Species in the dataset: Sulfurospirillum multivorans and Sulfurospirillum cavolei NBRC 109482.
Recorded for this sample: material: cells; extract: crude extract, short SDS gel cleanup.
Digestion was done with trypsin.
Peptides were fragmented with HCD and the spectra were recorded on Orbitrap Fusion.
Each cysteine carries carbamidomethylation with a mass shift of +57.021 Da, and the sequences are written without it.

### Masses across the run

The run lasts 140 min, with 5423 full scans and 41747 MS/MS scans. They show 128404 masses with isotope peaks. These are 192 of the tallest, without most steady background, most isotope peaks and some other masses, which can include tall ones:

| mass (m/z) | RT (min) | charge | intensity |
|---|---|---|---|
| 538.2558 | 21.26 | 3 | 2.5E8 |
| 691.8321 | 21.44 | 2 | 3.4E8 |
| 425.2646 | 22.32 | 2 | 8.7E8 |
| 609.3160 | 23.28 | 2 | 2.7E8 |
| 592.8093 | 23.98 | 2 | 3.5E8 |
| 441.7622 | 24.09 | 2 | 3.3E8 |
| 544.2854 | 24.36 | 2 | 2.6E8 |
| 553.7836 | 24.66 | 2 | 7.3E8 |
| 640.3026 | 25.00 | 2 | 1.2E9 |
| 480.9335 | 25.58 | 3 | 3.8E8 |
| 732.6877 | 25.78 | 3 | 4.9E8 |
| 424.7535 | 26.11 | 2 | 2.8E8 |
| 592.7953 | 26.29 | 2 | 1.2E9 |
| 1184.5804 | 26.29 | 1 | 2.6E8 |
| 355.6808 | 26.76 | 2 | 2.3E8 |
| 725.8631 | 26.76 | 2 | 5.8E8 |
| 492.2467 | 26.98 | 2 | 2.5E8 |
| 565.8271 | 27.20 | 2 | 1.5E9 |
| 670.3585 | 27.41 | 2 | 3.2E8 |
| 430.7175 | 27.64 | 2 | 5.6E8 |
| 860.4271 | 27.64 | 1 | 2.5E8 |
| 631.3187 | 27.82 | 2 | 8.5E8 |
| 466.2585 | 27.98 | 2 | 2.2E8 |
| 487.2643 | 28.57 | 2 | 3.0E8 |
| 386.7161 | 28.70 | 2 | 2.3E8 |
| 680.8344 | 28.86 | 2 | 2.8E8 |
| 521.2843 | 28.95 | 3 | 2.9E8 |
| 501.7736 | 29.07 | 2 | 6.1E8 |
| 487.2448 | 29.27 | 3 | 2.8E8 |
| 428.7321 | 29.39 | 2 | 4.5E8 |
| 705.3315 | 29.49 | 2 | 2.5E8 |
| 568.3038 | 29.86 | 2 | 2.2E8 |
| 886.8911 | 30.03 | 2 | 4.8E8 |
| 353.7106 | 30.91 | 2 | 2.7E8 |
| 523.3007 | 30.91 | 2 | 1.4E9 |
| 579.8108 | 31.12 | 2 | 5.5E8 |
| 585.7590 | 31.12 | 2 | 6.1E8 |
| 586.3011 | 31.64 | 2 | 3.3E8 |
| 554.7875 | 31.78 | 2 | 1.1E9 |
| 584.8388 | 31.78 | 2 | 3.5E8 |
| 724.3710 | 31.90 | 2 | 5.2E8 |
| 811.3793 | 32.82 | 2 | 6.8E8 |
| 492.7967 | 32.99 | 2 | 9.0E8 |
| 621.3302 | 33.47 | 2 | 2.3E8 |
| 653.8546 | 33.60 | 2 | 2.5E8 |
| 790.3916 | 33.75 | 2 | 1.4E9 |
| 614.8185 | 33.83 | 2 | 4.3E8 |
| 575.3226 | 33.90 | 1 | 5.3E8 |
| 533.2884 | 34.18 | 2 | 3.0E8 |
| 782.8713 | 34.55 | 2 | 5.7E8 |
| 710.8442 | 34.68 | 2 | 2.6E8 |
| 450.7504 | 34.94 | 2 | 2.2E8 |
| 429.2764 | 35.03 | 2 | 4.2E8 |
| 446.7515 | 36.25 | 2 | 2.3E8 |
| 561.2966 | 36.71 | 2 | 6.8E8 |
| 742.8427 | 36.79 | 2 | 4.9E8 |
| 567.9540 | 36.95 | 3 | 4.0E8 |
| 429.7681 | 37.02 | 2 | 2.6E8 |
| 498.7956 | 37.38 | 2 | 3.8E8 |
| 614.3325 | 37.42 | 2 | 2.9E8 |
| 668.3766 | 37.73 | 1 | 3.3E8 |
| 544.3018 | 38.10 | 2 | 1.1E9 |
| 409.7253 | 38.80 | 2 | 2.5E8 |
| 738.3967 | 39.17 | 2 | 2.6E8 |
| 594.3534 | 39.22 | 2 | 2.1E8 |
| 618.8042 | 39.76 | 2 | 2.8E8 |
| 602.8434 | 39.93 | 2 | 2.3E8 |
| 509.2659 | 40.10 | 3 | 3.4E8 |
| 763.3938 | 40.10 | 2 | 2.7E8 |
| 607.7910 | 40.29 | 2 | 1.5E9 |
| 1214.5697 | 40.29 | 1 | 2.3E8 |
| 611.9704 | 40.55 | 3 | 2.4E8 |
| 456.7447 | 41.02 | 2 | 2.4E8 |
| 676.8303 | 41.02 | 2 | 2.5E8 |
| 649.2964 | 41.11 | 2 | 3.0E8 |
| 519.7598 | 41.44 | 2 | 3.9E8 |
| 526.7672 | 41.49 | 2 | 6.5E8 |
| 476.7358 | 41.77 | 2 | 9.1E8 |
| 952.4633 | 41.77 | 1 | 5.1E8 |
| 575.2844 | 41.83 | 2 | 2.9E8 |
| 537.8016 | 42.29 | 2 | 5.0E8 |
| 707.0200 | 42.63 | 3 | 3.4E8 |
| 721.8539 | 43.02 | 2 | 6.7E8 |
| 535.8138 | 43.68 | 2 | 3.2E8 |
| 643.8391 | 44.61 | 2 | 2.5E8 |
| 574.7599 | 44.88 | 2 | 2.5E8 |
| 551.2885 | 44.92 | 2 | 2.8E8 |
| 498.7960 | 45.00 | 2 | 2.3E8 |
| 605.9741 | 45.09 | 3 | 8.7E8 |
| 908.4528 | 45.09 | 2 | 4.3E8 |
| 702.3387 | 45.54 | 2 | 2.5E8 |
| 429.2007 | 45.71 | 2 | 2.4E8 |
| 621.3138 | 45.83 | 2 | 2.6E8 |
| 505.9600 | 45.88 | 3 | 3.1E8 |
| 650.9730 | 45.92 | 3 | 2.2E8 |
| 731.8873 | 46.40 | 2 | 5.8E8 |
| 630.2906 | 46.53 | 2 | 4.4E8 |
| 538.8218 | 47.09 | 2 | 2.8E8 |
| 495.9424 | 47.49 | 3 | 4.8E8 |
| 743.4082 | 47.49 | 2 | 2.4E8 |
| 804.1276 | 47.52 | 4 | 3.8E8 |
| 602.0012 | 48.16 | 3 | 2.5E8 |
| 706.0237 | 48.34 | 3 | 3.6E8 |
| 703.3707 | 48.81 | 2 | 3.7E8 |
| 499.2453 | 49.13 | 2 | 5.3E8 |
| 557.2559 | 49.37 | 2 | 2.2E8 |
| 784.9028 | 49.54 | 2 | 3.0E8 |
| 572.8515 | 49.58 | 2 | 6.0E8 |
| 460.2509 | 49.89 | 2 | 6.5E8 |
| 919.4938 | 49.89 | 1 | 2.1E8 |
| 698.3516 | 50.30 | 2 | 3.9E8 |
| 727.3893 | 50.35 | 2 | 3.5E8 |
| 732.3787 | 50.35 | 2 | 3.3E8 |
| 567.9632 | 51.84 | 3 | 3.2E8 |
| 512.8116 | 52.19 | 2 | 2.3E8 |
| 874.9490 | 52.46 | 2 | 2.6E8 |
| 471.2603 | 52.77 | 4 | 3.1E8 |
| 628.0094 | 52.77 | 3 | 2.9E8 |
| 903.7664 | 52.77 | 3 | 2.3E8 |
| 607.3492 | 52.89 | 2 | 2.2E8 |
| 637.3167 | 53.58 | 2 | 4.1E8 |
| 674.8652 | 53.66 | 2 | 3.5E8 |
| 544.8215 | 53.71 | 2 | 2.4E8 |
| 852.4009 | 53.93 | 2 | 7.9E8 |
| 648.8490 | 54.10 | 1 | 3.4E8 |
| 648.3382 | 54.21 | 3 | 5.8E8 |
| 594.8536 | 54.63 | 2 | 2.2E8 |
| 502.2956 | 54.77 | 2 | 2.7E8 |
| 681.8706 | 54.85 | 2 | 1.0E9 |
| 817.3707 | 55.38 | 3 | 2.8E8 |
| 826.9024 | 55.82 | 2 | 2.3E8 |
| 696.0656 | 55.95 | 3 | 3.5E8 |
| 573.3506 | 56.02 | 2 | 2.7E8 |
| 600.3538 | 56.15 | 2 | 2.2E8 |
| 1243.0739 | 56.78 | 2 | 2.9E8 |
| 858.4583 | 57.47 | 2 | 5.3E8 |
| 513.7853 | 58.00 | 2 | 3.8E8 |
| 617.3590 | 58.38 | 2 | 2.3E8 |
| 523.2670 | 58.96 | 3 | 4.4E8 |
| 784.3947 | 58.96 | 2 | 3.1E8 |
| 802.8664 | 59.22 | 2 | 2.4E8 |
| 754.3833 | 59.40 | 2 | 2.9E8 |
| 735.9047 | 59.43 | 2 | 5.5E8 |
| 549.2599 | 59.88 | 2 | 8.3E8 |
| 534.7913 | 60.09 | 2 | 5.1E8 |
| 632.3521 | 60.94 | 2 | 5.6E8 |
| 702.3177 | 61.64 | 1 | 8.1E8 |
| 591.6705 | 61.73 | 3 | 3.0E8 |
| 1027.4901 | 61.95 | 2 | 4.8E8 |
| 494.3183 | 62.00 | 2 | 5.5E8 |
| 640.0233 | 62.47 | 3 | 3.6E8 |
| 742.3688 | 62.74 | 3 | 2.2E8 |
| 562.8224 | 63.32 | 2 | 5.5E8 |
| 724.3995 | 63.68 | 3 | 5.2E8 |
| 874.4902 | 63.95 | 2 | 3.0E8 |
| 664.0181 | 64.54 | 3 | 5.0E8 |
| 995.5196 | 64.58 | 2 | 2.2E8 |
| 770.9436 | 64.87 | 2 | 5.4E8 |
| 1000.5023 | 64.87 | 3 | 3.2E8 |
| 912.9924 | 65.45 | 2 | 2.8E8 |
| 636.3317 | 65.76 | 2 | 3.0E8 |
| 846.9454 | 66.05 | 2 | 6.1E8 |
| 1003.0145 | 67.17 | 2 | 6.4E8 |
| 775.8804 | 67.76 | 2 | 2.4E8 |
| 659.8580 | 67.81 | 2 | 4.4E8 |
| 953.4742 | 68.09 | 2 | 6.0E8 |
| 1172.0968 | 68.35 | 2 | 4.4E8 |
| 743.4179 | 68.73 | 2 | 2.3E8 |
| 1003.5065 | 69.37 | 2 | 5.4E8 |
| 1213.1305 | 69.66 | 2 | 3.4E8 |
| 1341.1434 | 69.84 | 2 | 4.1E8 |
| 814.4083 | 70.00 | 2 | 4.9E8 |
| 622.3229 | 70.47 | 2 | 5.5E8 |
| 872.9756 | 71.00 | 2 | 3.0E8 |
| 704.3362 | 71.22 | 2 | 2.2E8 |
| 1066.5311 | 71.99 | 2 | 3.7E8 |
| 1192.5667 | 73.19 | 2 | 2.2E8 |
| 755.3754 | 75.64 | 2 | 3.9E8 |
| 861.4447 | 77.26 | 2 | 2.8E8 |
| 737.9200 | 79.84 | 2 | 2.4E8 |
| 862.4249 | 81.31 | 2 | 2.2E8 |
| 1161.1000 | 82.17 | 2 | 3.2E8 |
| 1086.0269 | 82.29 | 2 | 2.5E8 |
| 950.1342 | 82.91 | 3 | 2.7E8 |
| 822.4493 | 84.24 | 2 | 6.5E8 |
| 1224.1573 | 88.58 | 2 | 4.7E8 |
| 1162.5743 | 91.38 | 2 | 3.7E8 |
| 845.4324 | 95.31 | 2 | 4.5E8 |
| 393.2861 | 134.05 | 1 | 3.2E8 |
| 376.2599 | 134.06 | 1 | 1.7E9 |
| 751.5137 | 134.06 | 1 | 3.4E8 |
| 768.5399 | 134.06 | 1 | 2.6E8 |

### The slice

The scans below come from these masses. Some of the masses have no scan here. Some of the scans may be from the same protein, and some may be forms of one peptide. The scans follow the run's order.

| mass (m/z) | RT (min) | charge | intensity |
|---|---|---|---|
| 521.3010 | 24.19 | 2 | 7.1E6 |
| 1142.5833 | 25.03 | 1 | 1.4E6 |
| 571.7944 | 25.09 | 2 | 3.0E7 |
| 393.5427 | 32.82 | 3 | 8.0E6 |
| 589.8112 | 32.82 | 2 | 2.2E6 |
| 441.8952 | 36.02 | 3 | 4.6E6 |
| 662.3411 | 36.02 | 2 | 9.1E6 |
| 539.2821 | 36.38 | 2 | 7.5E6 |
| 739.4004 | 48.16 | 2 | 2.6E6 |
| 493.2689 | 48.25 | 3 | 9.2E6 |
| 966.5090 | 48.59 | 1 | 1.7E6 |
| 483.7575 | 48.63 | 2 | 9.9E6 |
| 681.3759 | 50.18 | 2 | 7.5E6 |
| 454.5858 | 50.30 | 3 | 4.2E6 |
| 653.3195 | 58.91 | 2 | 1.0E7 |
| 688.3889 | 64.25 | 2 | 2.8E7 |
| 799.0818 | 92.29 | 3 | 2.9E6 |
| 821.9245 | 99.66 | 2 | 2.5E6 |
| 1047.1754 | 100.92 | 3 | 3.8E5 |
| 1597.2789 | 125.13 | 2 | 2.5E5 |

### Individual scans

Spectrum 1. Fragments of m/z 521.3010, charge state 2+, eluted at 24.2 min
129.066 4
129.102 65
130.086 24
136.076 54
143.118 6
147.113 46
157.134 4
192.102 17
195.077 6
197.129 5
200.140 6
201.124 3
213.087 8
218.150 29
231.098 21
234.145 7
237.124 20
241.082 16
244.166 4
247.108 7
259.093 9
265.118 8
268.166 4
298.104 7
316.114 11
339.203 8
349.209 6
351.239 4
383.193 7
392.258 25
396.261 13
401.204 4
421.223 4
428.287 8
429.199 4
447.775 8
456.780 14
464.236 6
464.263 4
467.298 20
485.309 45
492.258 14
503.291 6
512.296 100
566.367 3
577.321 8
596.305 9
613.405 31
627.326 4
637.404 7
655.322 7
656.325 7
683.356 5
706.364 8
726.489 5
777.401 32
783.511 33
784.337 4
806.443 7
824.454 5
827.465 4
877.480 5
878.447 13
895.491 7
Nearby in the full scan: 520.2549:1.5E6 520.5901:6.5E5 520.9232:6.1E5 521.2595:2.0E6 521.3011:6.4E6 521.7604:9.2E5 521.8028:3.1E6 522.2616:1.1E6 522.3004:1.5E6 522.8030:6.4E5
Putative peptide: EEGLKGPLAK (confident, 99%)
Assigned peaks:
- 147.113: y1
- 218.150: y2
- 428.287: y4
- 485.309: y5
- 613.405: y6
- 726.489: y7
- 783.511: y8
- 392.258: y8(2+)
- 456.780: y9(2+)
- 259.093: b2
- 316.114: b3
- 429.199: b4
- 824.454: b8
- 895.491: b9
- 129.102: y1-18
- 130.086: y1-17
- 200.140: y2-18
- 201.124: y2-17
- 447.775: y9-18(2+)
- 241.082: b2-18
- 298.104: b3-18
- 596.305: b6-18
- 806.443: b8-18
- 877.480: b9-18
- 231.098: a2
- 401.204: a4
- 512.296: prec-18(2+)
- 268.166: GPL internal
- 339.203: GPLA internal
- 396.261: LKGP internal

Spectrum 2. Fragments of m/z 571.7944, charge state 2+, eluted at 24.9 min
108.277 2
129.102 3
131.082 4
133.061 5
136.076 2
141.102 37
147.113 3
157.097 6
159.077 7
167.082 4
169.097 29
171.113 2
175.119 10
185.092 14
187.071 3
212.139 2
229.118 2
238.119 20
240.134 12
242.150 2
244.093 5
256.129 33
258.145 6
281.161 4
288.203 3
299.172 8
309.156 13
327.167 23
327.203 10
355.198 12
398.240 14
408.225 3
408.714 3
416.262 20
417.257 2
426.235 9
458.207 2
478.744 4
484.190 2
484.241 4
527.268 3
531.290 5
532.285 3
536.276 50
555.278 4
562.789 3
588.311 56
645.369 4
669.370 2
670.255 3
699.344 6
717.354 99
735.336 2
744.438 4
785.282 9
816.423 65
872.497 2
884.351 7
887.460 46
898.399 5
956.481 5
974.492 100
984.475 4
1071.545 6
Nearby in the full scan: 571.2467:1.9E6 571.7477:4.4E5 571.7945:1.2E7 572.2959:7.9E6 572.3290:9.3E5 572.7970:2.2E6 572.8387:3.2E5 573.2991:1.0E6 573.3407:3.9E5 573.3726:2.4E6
Putative peptide: APSAVEGDQLR (confident, 99%)
Assigned peaks:
- 175.119: y1
- 288.203: y2
- 416.262: y3
- 531.290: y4
- 588.311: y5
- 717.354: y6
- 816.423: y7
- 408.714: y7(2+)
- 887.460: y8
- 974.492: y9
- 1071.545: y10
- 536.276: y10(2+)
- 169.097: b2
- 256.129: b3
- 327.167: b4
- 426.235: b5
- 555.278: b6
- 699.344: y6-18
- 956.481: y9-18
- 478.744: y9-18(2+)
- 527.268: y10-18(2+)
- 238.119: b3-18
- 309.156: b4-18
- 408.225: b5-18
- 141.102: a2
- 299.172: a4
- 398.240: a5
- 562.789: prec-18(2+)
- 131.082: SA-28 internal
- 157.097: PS-28 internal
- 159.077: SA internal
- 167.082: PS-18 internal
- 171.113: AV internal
- 185.092: PS internal
- 187.071: EG internal
- 229.118: VE internal
- 240.134: SAV-18 internal
- 242.150: QL internal
- 244.093: DQ internal
- 258.145: SAV internal
- 355.198: PSAV internal
- 484.241: PSAVE internal

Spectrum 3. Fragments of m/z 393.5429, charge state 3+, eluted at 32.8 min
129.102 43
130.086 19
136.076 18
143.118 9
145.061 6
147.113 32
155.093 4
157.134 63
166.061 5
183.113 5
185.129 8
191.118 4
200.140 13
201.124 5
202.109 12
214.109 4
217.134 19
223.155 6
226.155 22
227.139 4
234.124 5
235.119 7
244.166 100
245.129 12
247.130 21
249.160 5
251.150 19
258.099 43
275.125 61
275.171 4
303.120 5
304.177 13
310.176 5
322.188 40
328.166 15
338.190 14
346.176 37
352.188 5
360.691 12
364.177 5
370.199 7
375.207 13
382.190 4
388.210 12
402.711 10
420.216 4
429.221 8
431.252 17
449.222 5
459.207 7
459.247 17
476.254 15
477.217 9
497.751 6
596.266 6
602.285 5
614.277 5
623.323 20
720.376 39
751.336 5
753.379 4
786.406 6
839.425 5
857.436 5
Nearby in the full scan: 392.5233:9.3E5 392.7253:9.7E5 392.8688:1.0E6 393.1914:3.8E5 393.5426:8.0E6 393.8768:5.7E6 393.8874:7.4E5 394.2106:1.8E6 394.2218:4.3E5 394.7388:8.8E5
Putative peptide: ALHHPFTMPK (confident, 99%)
Assigned peaks:
- 147.113: y1
- 244.166: y2
- 375.207: y3
- 476.254: y4
- 623.323: y5
- 720.376: y6
- 360.691: y6(2+)
- 857.436: y7
- 429.221: y7(2+)
- 497.751: y8(2+)
- 185.129: b2
- 322.188: b3
- 459.247: b4
- 352.188: b6(2+)
- 402.711: b7(2+)
- 129.102: y1-18
- 130.086: y1-17
- 226.155: y2-18
- 227.139: y2-17
- 839.425: y7-18
- 420.216: y7-18(2+)
- 304.177: b3-18
- 786.406: b7-18
- 157.134: a2
- 431.252: a4
- 217.134: PF-28 internal
- 223.155: LH-28 internal
- 235.119: HP internal
- 245.129: PF internal
- 247.130: HH-28 internal
- 251.150: LH internal
- 275.125: HH internal
- 328.166: PFT-18 internal
- 346.176: PFT internal
- 382.190: HPF internal
- 388.210: LHH internal
- 477.217: PFTM internal

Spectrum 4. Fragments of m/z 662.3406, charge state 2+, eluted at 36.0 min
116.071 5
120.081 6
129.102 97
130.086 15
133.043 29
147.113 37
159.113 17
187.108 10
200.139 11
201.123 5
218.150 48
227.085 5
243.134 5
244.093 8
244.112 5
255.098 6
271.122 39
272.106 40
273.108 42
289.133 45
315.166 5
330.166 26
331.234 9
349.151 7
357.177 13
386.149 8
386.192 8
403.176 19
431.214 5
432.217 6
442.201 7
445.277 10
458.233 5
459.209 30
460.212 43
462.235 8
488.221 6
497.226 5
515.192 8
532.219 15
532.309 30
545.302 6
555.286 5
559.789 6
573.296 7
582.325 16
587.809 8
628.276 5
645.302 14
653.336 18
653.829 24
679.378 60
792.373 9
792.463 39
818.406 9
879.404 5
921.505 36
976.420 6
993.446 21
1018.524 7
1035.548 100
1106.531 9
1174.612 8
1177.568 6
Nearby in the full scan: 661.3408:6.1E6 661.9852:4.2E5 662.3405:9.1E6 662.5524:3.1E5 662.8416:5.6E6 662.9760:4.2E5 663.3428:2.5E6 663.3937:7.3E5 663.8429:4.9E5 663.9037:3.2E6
Putative peptide: CKNEIFSNIAK (confident, 99%)
Assigned peaks:
- 147.113: y1
- 218.150: y2
- 331.234: y3
- 445.277: y4
- 532.309: y5
- 679.378: y6
- 792.463: y7
- 921.505: y8
- 1035.548: y9
- 582.325: y10(2+)
- 289.133: b2
- 403.176: b3
- 532.219: b4
- 645.302: b5
- 792.373: b6
- 879.404: b7
- 993.446: b8
- 497.226: b8(2+)
- 1106.531: b9
- 1177.568: b10
- 129.102: y1-18
- 130.086: y1-17
- 200.139: y2-18
- 201.123: y2-17
- 1018.524: y9-17
- 271.122: b2-18
- 272.106: b2-17
- 386.149: b3-17
- 515.192: b4-17
- 628.276: b5-17
- 976.420: b8-17
- 488.221: b8-18(2+)
- 133.043: a1
- 653.336: prec-18(2+)
- 653.829: prec-17(2+)
- 243.134: EI internal
- 244.093: NE internal
- 315.166: SNI internal
- 349.151: FSN internal
- 357.177: NEI internal
- 462.235: IFSN internal
- 120.081: imm. F

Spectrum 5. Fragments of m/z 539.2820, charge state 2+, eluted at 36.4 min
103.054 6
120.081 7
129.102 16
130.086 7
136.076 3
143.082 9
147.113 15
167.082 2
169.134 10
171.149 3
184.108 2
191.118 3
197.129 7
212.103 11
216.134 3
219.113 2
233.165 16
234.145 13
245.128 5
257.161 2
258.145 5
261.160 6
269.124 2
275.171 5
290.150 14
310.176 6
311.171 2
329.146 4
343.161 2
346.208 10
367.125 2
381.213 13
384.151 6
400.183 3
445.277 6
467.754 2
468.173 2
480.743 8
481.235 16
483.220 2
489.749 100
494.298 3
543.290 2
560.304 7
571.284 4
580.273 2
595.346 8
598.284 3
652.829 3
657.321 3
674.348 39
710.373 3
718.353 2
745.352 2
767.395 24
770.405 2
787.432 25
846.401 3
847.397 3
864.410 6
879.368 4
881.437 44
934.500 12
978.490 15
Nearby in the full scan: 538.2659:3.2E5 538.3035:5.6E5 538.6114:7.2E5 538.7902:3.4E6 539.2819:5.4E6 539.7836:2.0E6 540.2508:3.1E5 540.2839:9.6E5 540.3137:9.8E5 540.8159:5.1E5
Putative peptide: VPNGDTIFSK (confident, 99%)
Assigned peaks:
- 147.113: y1
- 234.145: y2
- 381.213: y3
- 494.298: y4
- 595.346: y5
- 710.373: y6
- 767.395: y7
- 881.437: y8
- 978.490: y9
- 489.749: y9(2+)
- 197.129: b2
- 311.171: b3
- 483.220: b5
- 129.102: y1-18
- 130.086: y1-17
- 216.134: y2-18
- 864.410: y8-17
- 480.743: y9-18(2+)
- 481.235: y9-17(2+)
- 169.134: a2
- 184.108: PN-28 internal
- 212.103: PN internal
- 233.165: IF-28 internal
- 261.160: IF internal
- 269.124: PNG internal
- 384.151: PNGD internal
- 598.284: PNGDTI internal
- 120.081: imm. F
Likely interfering peptide: AAFLNDVAQK, charge 2, m/z 538.79; its peaks: b2 143.082, y2 275.171, b3 290.150, y3 346.208, y4 445.277, y5 560.304, y6 674.348, y7 787.432, y8 934.500

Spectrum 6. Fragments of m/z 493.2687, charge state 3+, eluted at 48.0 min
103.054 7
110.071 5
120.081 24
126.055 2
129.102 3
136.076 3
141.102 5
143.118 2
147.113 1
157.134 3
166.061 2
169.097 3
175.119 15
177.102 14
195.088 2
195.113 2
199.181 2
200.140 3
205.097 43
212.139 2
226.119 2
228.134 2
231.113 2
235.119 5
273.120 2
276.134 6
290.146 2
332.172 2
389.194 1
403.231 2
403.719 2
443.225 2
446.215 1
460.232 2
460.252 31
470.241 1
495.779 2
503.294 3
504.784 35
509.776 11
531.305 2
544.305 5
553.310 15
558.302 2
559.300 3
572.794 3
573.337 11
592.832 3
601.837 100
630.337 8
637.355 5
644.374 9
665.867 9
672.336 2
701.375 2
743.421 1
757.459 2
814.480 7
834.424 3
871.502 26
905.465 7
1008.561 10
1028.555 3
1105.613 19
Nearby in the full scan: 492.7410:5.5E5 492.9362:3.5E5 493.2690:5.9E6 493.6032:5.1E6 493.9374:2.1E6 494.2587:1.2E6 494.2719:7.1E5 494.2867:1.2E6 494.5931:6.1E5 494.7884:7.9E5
Putative peptide: FGAPPHGGLAIGLDR (confident, 99%)
Assigned peaks:
- 175.119: y1
- 290.146: y2
- 403.231: y3
- 460.252: y4
- 573.337: y5
- 644.374: y6
- 757.459: y7
- 814.480: y8
- 871.502: y9
- 1008.561: y10
- 504.784: y10(2+)
- 1105.613: y11
- 553.310: y11(2+)
- 601.837: y12(2+)
- 637.355: y13(2+)
- 665.867: y14(2+)
- 205.097: b2
- 276.134: b3
- 470.241: b5
- 834.424: b9
- 905.465: b10
- 509.776: b11(2+)
- 273.120: y2-17
- 443.225: y4-17
- 495.779: y10-18(2+)
- 544.305: y11-18(2+)
- 592.832: y12-18(2+)
- 177.102: a2
- 141.102: AP-28 internal
- 169.097: AP internal
- 195.088: HG internal
- 195.113: PP internal
- 226.119: GAP internal
- 228.134: GGL internal
- 235.119: PH internal
- 332.172: PPH internal
- 389.194: PPHG internal
- 446.215: PPHGG internal
- 559.300: PPHGGL internal
- 110.071: imm. H
- 120.081: imm. F

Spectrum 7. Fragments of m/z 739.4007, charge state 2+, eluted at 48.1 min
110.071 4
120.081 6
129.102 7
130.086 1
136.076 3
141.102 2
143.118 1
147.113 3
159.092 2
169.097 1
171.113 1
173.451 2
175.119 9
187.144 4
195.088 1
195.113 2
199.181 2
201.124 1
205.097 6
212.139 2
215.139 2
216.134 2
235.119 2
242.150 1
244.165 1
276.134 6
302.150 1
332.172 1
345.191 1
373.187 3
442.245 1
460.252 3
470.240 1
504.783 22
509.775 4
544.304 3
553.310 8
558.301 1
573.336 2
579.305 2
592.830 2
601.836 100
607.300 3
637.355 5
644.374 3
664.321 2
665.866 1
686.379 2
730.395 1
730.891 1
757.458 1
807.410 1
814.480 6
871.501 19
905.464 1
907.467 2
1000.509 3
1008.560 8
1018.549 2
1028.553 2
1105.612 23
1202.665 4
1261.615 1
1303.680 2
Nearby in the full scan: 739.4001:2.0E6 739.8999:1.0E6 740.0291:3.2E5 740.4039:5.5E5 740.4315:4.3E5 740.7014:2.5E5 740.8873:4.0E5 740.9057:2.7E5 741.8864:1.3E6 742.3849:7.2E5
The same neutral mass as scan 6, in a different charge state and at about the same time. Shared peaks include scan 6's y9, y10, y10(2+), y11, y11(2+), y12(2+), y13(2+) and y14(2+).
Putative peptide: FGAPPHGGLAIGLDR (confident, 99%)
Assigned peaks:
- 175.119: y1
- 460.252: y4
- 573.336: y5
- 644.374: y6
- 757.458: y7
- 814.480: y8
- 871.501: y9
- 1008.560: y10
- 504.783: y10(2+)
- 1105.612: y11
- 553.310: y11(2+)
- 1202.665: y12
- 601.836: y12(2+)
- 637.355: y13(2+)
- 665.866: y14(2+)
- 205.097: b2
- 276.134: b3
- 373.187: b4
- 470.240: b5
- 607.300: b6
- 664.321: b7
- 905.464: b10
- 1018.549: b11
- 509.775: b11(2+)
- 1303.680: b14
- 442.245: y4-18
- 544.304: y11-18(2+)
- 592.830: y12-18(2+)
- 345.191: a4
- 579.305: a6
- 730.395: prec-18(2+)
- 730.891: prec-17(2+)
- 141.102: AP-28 internal
- 143.118: GL-28 internal
- 169.097: AP internal
- 171.113: GL internal
- 195.088: HG internal
- 195.113: PP internal
- 235.119: PH internal
- 242.150: GLA internal
- 332.172: PPH internal
- 110.071: imm. H
- 120.081: imm. F

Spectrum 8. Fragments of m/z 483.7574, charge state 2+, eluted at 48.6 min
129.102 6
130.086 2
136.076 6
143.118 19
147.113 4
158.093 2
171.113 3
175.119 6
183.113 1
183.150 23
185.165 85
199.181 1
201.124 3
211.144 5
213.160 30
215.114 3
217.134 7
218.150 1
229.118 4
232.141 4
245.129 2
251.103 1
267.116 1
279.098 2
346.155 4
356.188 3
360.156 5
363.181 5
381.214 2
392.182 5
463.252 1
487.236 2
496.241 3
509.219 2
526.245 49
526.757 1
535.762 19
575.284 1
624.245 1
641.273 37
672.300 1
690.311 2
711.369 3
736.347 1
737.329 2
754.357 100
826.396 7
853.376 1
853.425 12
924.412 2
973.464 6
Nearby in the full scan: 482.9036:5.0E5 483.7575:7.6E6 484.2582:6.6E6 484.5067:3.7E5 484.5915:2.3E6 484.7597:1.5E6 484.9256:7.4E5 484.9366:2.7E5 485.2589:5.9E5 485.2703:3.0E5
Putative peptide: LVLDYMGR (confident, 99%)
Assigned peaks:
- 175.119: y1
- 232.141: y2
- 363.181: y3
- 526.245: y4
- 641.273: y5
- 754.357: y6
- 853.425: y7
- 213.160: b2
- 158.093: y1-17
- 215.114: y2-17
- 346.155: y3-17
- 509.219: y4-17
- 624.245: y5-17
- 736.347: y6-18
- 737.329: y6-17
- 185.165: a2
- 201.124: LD-28 internal
- 229.118: LD internal
- 251.103: DY-28 internal
- 279.098: DY internal
- 392.182: LDY internal
- 136.076: imm. Y
Likely interfering peptide: GIPIPFDSKDYAK, charge 3, m/z 484.26; its peaks: y1 147.113, b2 171.113, y2 218.150, y3 381.214, y4 496.241, y6 711.369, y7 826.396, y8 973.464

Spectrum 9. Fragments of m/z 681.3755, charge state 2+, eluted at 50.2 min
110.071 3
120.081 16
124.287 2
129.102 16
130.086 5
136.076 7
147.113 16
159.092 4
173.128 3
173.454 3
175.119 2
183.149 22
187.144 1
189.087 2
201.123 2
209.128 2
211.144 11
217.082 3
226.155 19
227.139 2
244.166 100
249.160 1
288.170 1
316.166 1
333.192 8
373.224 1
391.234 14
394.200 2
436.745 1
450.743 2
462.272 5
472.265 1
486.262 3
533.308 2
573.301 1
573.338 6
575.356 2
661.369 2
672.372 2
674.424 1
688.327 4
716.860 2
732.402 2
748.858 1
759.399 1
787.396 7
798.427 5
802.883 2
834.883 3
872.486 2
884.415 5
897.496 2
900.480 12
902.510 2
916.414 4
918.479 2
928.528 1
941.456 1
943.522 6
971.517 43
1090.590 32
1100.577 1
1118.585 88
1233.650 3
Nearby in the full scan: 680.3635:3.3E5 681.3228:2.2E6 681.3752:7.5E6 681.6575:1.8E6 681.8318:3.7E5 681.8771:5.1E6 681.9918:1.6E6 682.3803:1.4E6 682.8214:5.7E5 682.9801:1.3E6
Putative peptide: SESIRDVIAFPK (confident, 99%)
Assigned peaks:
- 147.113: y1
- 244.166: y2
- 391.234: y3
- 462.272: y4
- 575.356: y5
- 674.424: y6
- 573.338: y10(2+)
- 217.082: b2
- 573.301: b5
- 688.327: b6
- 787.396: b7
- 394.200: b7(2+)
- 900.480: b8
- 450.743: b8(2+)
- 971.517: b9
- 486.262: b9(2+)
- 1118.585: b10
- 129.102: y1-18
- 130.086: y1-17
- 226.155: y2-18
- 227.139: y2-17
- 373.224: y3-18
- 928.528: y8-17
- 1100.577: b10-18
- 189.087: a2
- 759.399: a7
- 872.486: a8
- 943.522: a9
- 1090.590: a10
- 672.372: prec-18(2+)
- 173.128: SI-28 internal
- 201.123: SI internal
- 316.166: AFP internal
- 120.081: imm. F

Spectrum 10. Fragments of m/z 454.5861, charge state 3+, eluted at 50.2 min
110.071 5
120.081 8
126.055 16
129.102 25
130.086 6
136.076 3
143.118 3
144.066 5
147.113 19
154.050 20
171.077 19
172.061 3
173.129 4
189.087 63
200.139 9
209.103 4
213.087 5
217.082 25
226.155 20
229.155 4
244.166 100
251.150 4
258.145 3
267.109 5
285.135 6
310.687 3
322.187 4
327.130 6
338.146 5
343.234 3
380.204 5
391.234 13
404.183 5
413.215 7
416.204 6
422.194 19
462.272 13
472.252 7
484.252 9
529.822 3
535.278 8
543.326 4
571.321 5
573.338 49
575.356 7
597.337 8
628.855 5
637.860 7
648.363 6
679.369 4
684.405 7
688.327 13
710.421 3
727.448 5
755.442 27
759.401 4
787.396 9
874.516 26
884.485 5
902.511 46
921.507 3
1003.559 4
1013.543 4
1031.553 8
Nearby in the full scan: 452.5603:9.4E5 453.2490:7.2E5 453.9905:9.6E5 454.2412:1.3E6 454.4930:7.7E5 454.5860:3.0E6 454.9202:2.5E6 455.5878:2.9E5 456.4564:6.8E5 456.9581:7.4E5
Same neutral mass as scan 9, at another charge and at about the same time. Shared peaks include that scan's b6, b7, y1, y2, y3, y4, y5 and y10(2+).
Putative peptide: SESIRDVIAFPK (confident, 99%)
Assigned peaks:
- 147.113: y1
- 244.166: y2
- 391.234: y3
- 462.272: y4
- 575.356: y5
- 529.822: y9(2+)
- 573.338: y10(2+)
- 637.860: y11(2+)
- 217.082: b2
- 688.327: b6
- 787.396: b7
- 129.102: y1-18
- 130.086: y1-17
- 226.155: y2-18
- 628.855: y11-18(2+)
- 189.087: a2
- 759.401: a7
- 472.252: SIRD internal
- 120.081: imm. F
Likely interfering peptide: FHHILPDNELLAHEK, charge 4, m/z 453.99; its peaks: b2 285.135, y3 413.215, b3 422.194, y4 484.252, b4 535.278, y5 597.337, b5 648.363, y6 710.421

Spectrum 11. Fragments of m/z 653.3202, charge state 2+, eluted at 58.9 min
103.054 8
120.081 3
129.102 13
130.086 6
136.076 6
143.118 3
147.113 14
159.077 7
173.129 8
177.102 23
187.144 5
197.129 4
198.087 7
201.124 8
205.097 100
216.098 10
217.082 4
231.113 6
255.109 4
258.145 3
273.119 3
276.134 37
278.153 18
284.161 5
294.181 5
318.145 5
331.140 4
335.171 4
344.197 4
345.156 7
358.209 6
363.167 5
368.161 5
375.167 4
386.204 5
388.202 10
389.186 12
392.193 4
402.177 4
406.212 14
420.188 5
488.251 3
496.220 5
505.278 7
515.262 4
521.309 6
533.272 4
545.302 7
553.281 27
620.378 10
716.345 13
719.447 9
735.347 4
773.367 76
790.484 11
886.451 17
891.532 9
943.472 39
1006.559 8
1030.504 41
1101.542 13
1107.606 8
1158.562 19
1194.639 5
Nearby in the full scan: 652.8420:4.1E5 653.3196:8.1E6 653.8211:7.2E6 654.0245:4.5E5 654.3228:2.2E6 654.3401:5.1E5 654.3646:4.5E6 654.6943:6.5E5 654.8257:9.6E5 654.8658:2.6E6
Putative peptide: FGASGLGYFQMK (confident, 99%)
Assigned peaks:
- 147.113: y1
- 278.153: y2
- 406.212: y3
- 553.281: y4
- 716.345: y5
- 773.367: y6
- 886.451: y7
- 943.472: y8
- 1030.504: y9
- 1101.542: y10
- 1158.562: y11
- 205.097: b2
- 276.134: b3
- 363.167: b4
- 420.188: b5
- 533.272: b6
- 129.102: y1-18
- 130.086: y1-17
- 388.202: y3-18
- 389.186: y3-17
- 345.156: b4-18
- 402.177: b5-18
- 515.262: b6-18
- 735.347: b8-18
- 177.102: a2
- 335.171: a4
- 392.193: a5
- 505.278: a6
- 159.077: AS internal
- 198.087: GAS-18 internal
- 216.098: GAS internal
- 258.145: SGL internal
- 273.119: GASG internal
- 368.161: GYF internal
- 496.220: GYFQ internal
- 120.081: imm. F
- 136.076: imm. Y

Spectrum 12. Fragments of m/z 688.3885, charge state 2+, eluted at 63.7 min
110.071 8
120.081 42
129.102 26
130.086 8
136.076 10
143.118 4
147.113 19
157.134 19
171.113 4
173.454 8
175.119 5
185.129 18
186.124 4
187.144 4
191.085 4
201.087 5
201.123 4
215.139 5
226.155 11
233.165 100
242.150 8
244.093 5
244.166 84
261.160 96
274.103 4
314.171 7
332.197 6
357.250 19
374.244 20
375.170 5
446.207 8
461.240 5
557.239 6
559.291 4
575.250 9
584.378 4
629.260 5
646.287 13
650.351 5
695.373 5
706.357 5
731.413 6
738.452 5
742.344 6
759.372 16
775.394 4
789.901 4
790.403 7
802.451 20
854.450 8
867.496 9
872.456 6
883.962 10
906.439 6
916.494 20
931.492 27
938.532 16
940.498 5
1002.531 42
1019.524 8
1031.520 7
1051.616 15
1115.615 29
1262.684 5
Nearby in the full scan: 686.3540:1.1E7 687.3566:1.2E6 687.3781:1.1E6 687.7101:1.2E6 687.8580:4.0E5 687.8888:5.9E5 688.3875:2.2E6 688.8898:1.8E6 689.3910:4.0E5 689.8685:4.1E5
Putative peptide: IFLAEAM[Oxidation]NIIPK (confident, 99%)
Assigned peaks:
- 147.113: y1
- 244.166: y2
- 357.250: y3
- 584.378: y5
- 731.413: y6
- 802.451: y7
- 931.492: y8
- 1002.531: y9
- 1115.615: y10
- 1262.684: y11
- 261.160: b2
- 374.244: b3
- 906.439: b8
- 1019.524: b9
- 129.102: y1-18
- 130.086: y1-17
- 226.155: y2-18
- 738.452: y7-64
- 867.496: y8-64
- 938.532: y9-64
- 1051.616: y10-64
- 233.165: a2
- 157.134: LA-28 internal
- 185.129: LA internal
- 201.087: AE internal
- 314.171: LAE internal
- 332.197: FLA internal
- 375.170: M[Oxidation]NI internal
- 446.207: AM[Oxidation]NI internal
- 461.240: FLAE internal
- 120.081: imm. F

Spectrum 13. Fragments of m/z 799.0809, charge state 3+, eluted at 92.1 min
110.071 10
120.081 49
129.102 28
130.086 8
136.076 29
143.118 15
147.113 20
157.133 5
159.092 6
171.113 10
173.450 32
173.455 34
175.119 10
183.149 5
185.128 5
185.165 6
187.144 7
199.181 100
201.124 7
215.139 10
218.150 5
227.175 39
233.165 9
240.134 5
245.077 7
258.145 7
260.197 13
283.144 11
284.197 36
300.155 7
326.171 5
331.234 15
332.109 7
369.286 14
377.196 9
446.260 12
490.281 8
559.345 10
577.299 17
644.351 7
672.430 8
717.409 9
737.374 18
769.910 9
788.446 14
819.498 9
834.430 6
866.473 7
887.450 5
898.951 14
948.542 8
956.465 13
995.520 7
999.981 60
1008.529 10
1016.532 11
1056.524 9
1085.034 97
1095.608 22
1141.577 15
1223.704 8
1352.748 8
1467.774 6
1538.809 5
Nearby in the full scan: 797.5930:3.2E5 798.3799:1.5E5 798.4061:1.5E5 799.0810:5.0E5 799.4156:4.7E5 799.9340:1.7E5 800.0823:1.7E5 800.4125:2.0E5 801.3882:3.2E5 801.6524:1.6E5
Putative peptide: LLGISDEEADEKFEFLLDALK (confident, 99%)
Assigned peaks:
- 147.113: y1
- 260.197: y2
- 331.234: y3
- 446.260: y4
- 559.345: y5
- 672.430: y6
- 819.498: y7
- 948.542: y8
- 1095.608: y9
- 1223.704: y10
- 1352.748: y11
- 1467.774: y12
- 1538.809: y13
- 769.910: y13(2+)
- 834.430: y14(2+)
- 898.951: y15(2+)
- 956.465: y16(2+)
- 999.981: y17(2+)
- 1056.524: y18(2+)
- 1085.034: y19(2+)
- 1141.577: y20(2+)
- 227.175: b2
- 284.197: b3
- 129.102: y1-18
- 130.086: y1-17
- 199.181: a2
- 143.118: LG-28 internal
- 157.133: AL-28 internal
- 171.113: LG internal
- 185.128: AL internal
- 201.124: IS internal
- 240.134: EK-18 internal
- 245.077: DE internal
- 258.145: EK internal
- 300.155: LDA internal
- 332.109: SDE internal
- 120.081: imm. F

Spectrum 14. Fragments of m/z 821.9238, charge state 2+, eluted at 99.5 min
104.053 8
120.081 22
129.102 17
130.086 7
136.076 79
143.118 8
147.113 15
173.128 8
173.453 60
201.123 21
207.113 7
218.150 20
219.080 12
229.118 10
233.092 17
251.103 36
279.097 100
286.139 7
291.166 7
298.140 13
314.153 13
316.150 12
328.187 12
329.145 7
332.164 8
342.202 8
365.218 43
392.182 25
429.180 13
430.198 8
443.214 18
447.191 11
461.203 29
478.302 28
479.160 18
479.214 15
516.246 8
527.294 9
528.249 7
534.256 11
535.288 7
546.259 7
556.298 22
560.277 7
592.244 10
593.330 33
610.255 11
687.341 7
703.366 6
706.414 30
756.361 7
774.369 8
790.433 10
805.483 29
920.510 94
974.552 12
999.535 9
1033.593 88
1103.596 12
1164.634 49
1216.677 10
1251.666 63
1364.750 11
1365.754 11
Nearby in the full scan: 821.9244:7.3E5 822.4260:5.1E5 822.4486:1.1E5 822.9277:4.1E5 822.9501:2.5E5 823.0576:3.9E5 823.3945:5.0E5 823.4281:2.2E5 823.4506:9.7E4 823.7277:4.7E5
Putative peptide: YDLSMIDVIDIFAK (confident, 99%)
Assigned peaks:
- 147.113: y1
- 218.150: y2
- 365.218: y3
- 478.302: y4
- 593.330: y5
- 706.414: y6
- 805.483: y7
- 920.510: y8
- 1033.593: y9
- 1164.634: y10
- 1251.666: y11
- 1364.750: y12
- 279.097: b2
- 392.182: b3
- 479.214: b4
- 610.255: b5
- 129.102: y1-18
- 130.086: y1-17
- 201.123: y2-17
- 461.203: b4-18
- 592.244: b5-18
- 251.103: a2
- 219.080: SM internal
- 229.118: DL internal
- 298.140: DLS-18 internal
- 314.153: LSM-18 internal
- 316.150: DLS internal
- 328.187: IDV internal
- 332.164: LSM internal
- 342.202: IDI internal
- 443.214: DVID internal
- 447.191: DLSM internal
- 104.053: imm. M
- 120.081: imm. F
- 136.076: imm. Y
- 1365.754: y12 iso1
Likely interfering peptide: AVDAALEAISEALVSGK, charge 2, m/z 822.45; its peaks: b3 286.139, y3 291.166, y8 790.433, y10 974.552, y11 1103.596, y12 1216.677

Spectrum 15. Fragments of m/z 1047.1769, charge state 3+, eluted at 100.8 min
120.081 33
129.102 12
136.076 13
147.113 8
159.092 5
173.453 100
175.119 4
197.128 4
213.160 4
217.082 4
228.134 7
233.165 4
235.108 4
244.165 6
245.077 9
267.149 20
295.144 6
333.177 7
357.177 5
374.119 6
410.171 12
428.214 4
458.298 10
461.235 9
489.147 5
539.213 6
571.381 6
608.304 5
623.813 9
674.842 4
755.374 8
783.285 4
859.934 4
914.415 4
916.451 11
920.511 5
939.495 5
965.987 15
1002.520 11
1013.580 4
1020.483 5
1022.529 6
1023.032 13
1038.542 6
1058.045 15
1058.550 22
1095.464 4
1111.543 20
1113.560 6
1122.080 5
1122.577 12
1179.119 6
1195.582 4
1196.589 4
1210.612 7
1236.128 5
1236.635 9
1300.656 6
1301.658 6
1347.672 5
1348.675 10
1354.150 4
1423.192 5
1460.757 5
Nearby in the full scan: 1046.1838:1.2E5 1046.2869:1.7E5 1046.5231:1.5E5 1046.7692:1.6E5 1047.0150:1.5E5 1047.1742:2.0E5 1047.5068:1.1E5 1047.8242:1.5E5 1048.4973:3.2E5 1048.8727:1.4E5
Putative peptide: FFDEEDLQAIVNAADLHVGDAIFFGAGEK via the M+1 peak (confident, 99%)
Assigned peaks:
- 147.113: y1
- 333.177: y3
- 461.235: y5
- 608.304: y6
- 755.374: y7
- 939.495: y9
- 1111.543: y11
- 1210.612: y12
- 1347.672: y13
- 1460.757: y14
- 916.451: y18(2+)
- 965.987: y19(2+)
- 1022.529: y20(2+)
- 1058.045: y21(2+)
- 1122.080: y22(2+)
- 1236.128: y24(2+)
- 1300.656: y25(2+)
- 295.144: b2
- 410.171: b3
- 539.213: b4
- 783.285: b6
- 1095.464: b9
- 129.102: y1-18
- 1113.560: y22-17(2+)
- 267.149: a2
- 213.160: IV internal
- 217.082: DE-28 internal
- 245.077: DE internal
- 357.177: DLQ internal
- 374.119: DEE internal
- 428.214: DLQA internal
- 489.147: DEED internal
- 120.081: imm. F
- 1023.032: y20(2+) iso1
- 1058.550: y21(2+) iso1
- 1122.577: y22(2+) iso1
- 1236.635: y24(2+) iso1
- 1348.675: y13 iso1

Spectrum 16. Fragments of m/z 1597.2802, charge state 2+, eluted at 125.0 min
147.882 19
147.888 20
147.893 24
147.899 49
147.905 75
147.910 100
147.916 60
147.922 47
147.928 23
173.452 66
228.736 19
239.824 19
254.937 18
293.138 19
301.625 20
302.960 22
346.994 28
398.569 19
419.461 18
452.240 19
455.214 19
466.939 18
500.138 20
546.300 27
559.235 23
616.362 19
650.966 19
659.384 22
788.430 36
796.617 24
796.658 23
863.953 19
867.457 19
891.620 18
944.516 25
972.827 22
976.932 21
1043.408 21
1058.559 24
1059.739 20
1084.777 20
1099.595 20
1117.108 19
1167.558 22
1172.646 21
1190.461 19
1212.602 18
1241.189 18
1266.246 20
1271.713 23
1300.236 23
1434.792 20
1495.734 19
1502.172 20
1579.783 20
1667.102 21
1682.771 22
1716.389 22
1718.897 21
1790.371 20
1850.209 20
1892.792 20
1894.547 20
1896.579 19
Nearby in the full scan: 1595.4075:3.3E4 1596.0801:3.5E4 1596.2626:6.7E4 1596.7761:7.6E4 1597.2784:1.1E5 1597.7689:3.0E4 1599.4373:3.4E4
Putative peptide: DIDNTPIDEMESIAYDVVLNGVELGGGSIR via the M+2 peak (possible, 60%); or another sequence or form (possible, 40%)
Assigned peaks:
- 546.300: y6
- 659.384: y7
- 788.430: y8
- 944.516: y10
- 1058.559: y11
- 1718.897: y17
- 559.235: b5

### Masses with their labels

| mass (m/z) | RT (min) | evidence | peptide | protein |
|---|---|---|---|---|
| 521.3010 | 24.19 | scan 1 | EEGLKGPLAK | aspS |
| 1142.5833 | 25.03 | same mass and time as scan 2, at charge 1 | APSAVEGDQLR | aspS |
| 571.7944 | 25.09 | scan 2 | APSAVEGDQLR | aspS |
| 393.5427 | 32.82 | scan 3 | ALHHPFTMPK | aspS |
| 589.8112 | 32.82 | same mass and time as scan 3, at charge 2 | ALHHPFTMPK | aspS |
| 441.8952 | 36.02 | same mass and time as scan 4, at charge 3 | CKNEIFSNIAK | aspS |
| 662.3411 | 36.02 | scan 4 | CKNEIFSNIAK | aspS |
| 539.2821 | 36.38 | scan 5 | VPNGDTIFSK | aspS |
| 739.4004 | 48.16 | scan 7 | FGAPPHGGLAIGLDR | aspS |
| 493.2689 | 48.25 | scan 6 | FGAPPHGGLAIGLDR | aspS |
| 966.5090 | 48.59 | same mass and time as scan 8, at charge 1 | LVLDYMGR | aspS |
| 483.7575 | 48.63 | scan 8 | LVLDYMGR | aspS |
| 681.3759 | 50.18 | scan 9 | SESIRDVIAFPK | aspS |
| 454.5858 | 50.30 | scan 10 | SESIRDVIAFPK | aspS |
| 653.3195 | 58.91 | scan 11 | FGASGLGYFQMK | aspS |
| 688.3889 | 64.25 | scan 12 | IFLAEAM[Oxidation]NIIPK | aspS |
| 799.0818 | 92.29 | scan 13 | LLGISDEEADEKFEFLLDALK | aspS |
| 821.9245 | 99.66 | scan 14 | YDLSMIDVIDIFAK | aspS |
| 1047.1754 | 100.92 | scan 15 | FFDEEDLQAIVNAADLHVGDAIFFGAGEK via the M+1 peak | aspS |
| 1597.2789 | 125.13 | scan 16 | DIDNTPIDEMESIAYDVVLNGVELGGGSIR via the M+2 peak (uncertain) | aspS, if the peptide is right |

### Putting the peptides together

- Scans 1, 2, 3, 4, 5, 6, 7, 8, 9, 10, 11, 12, 13, 14 and 15: 13 peptides of Aspartate--tRNA(Asp/Asn) ligase (aspS, A0AA86AJZ6). These scans cover residues 290-314, 326-335, 348-398, 400-407, 410-421, 444-453, 496-531, 539-550 and 561-571 of its 582 residues. Scan 16 may belong here too.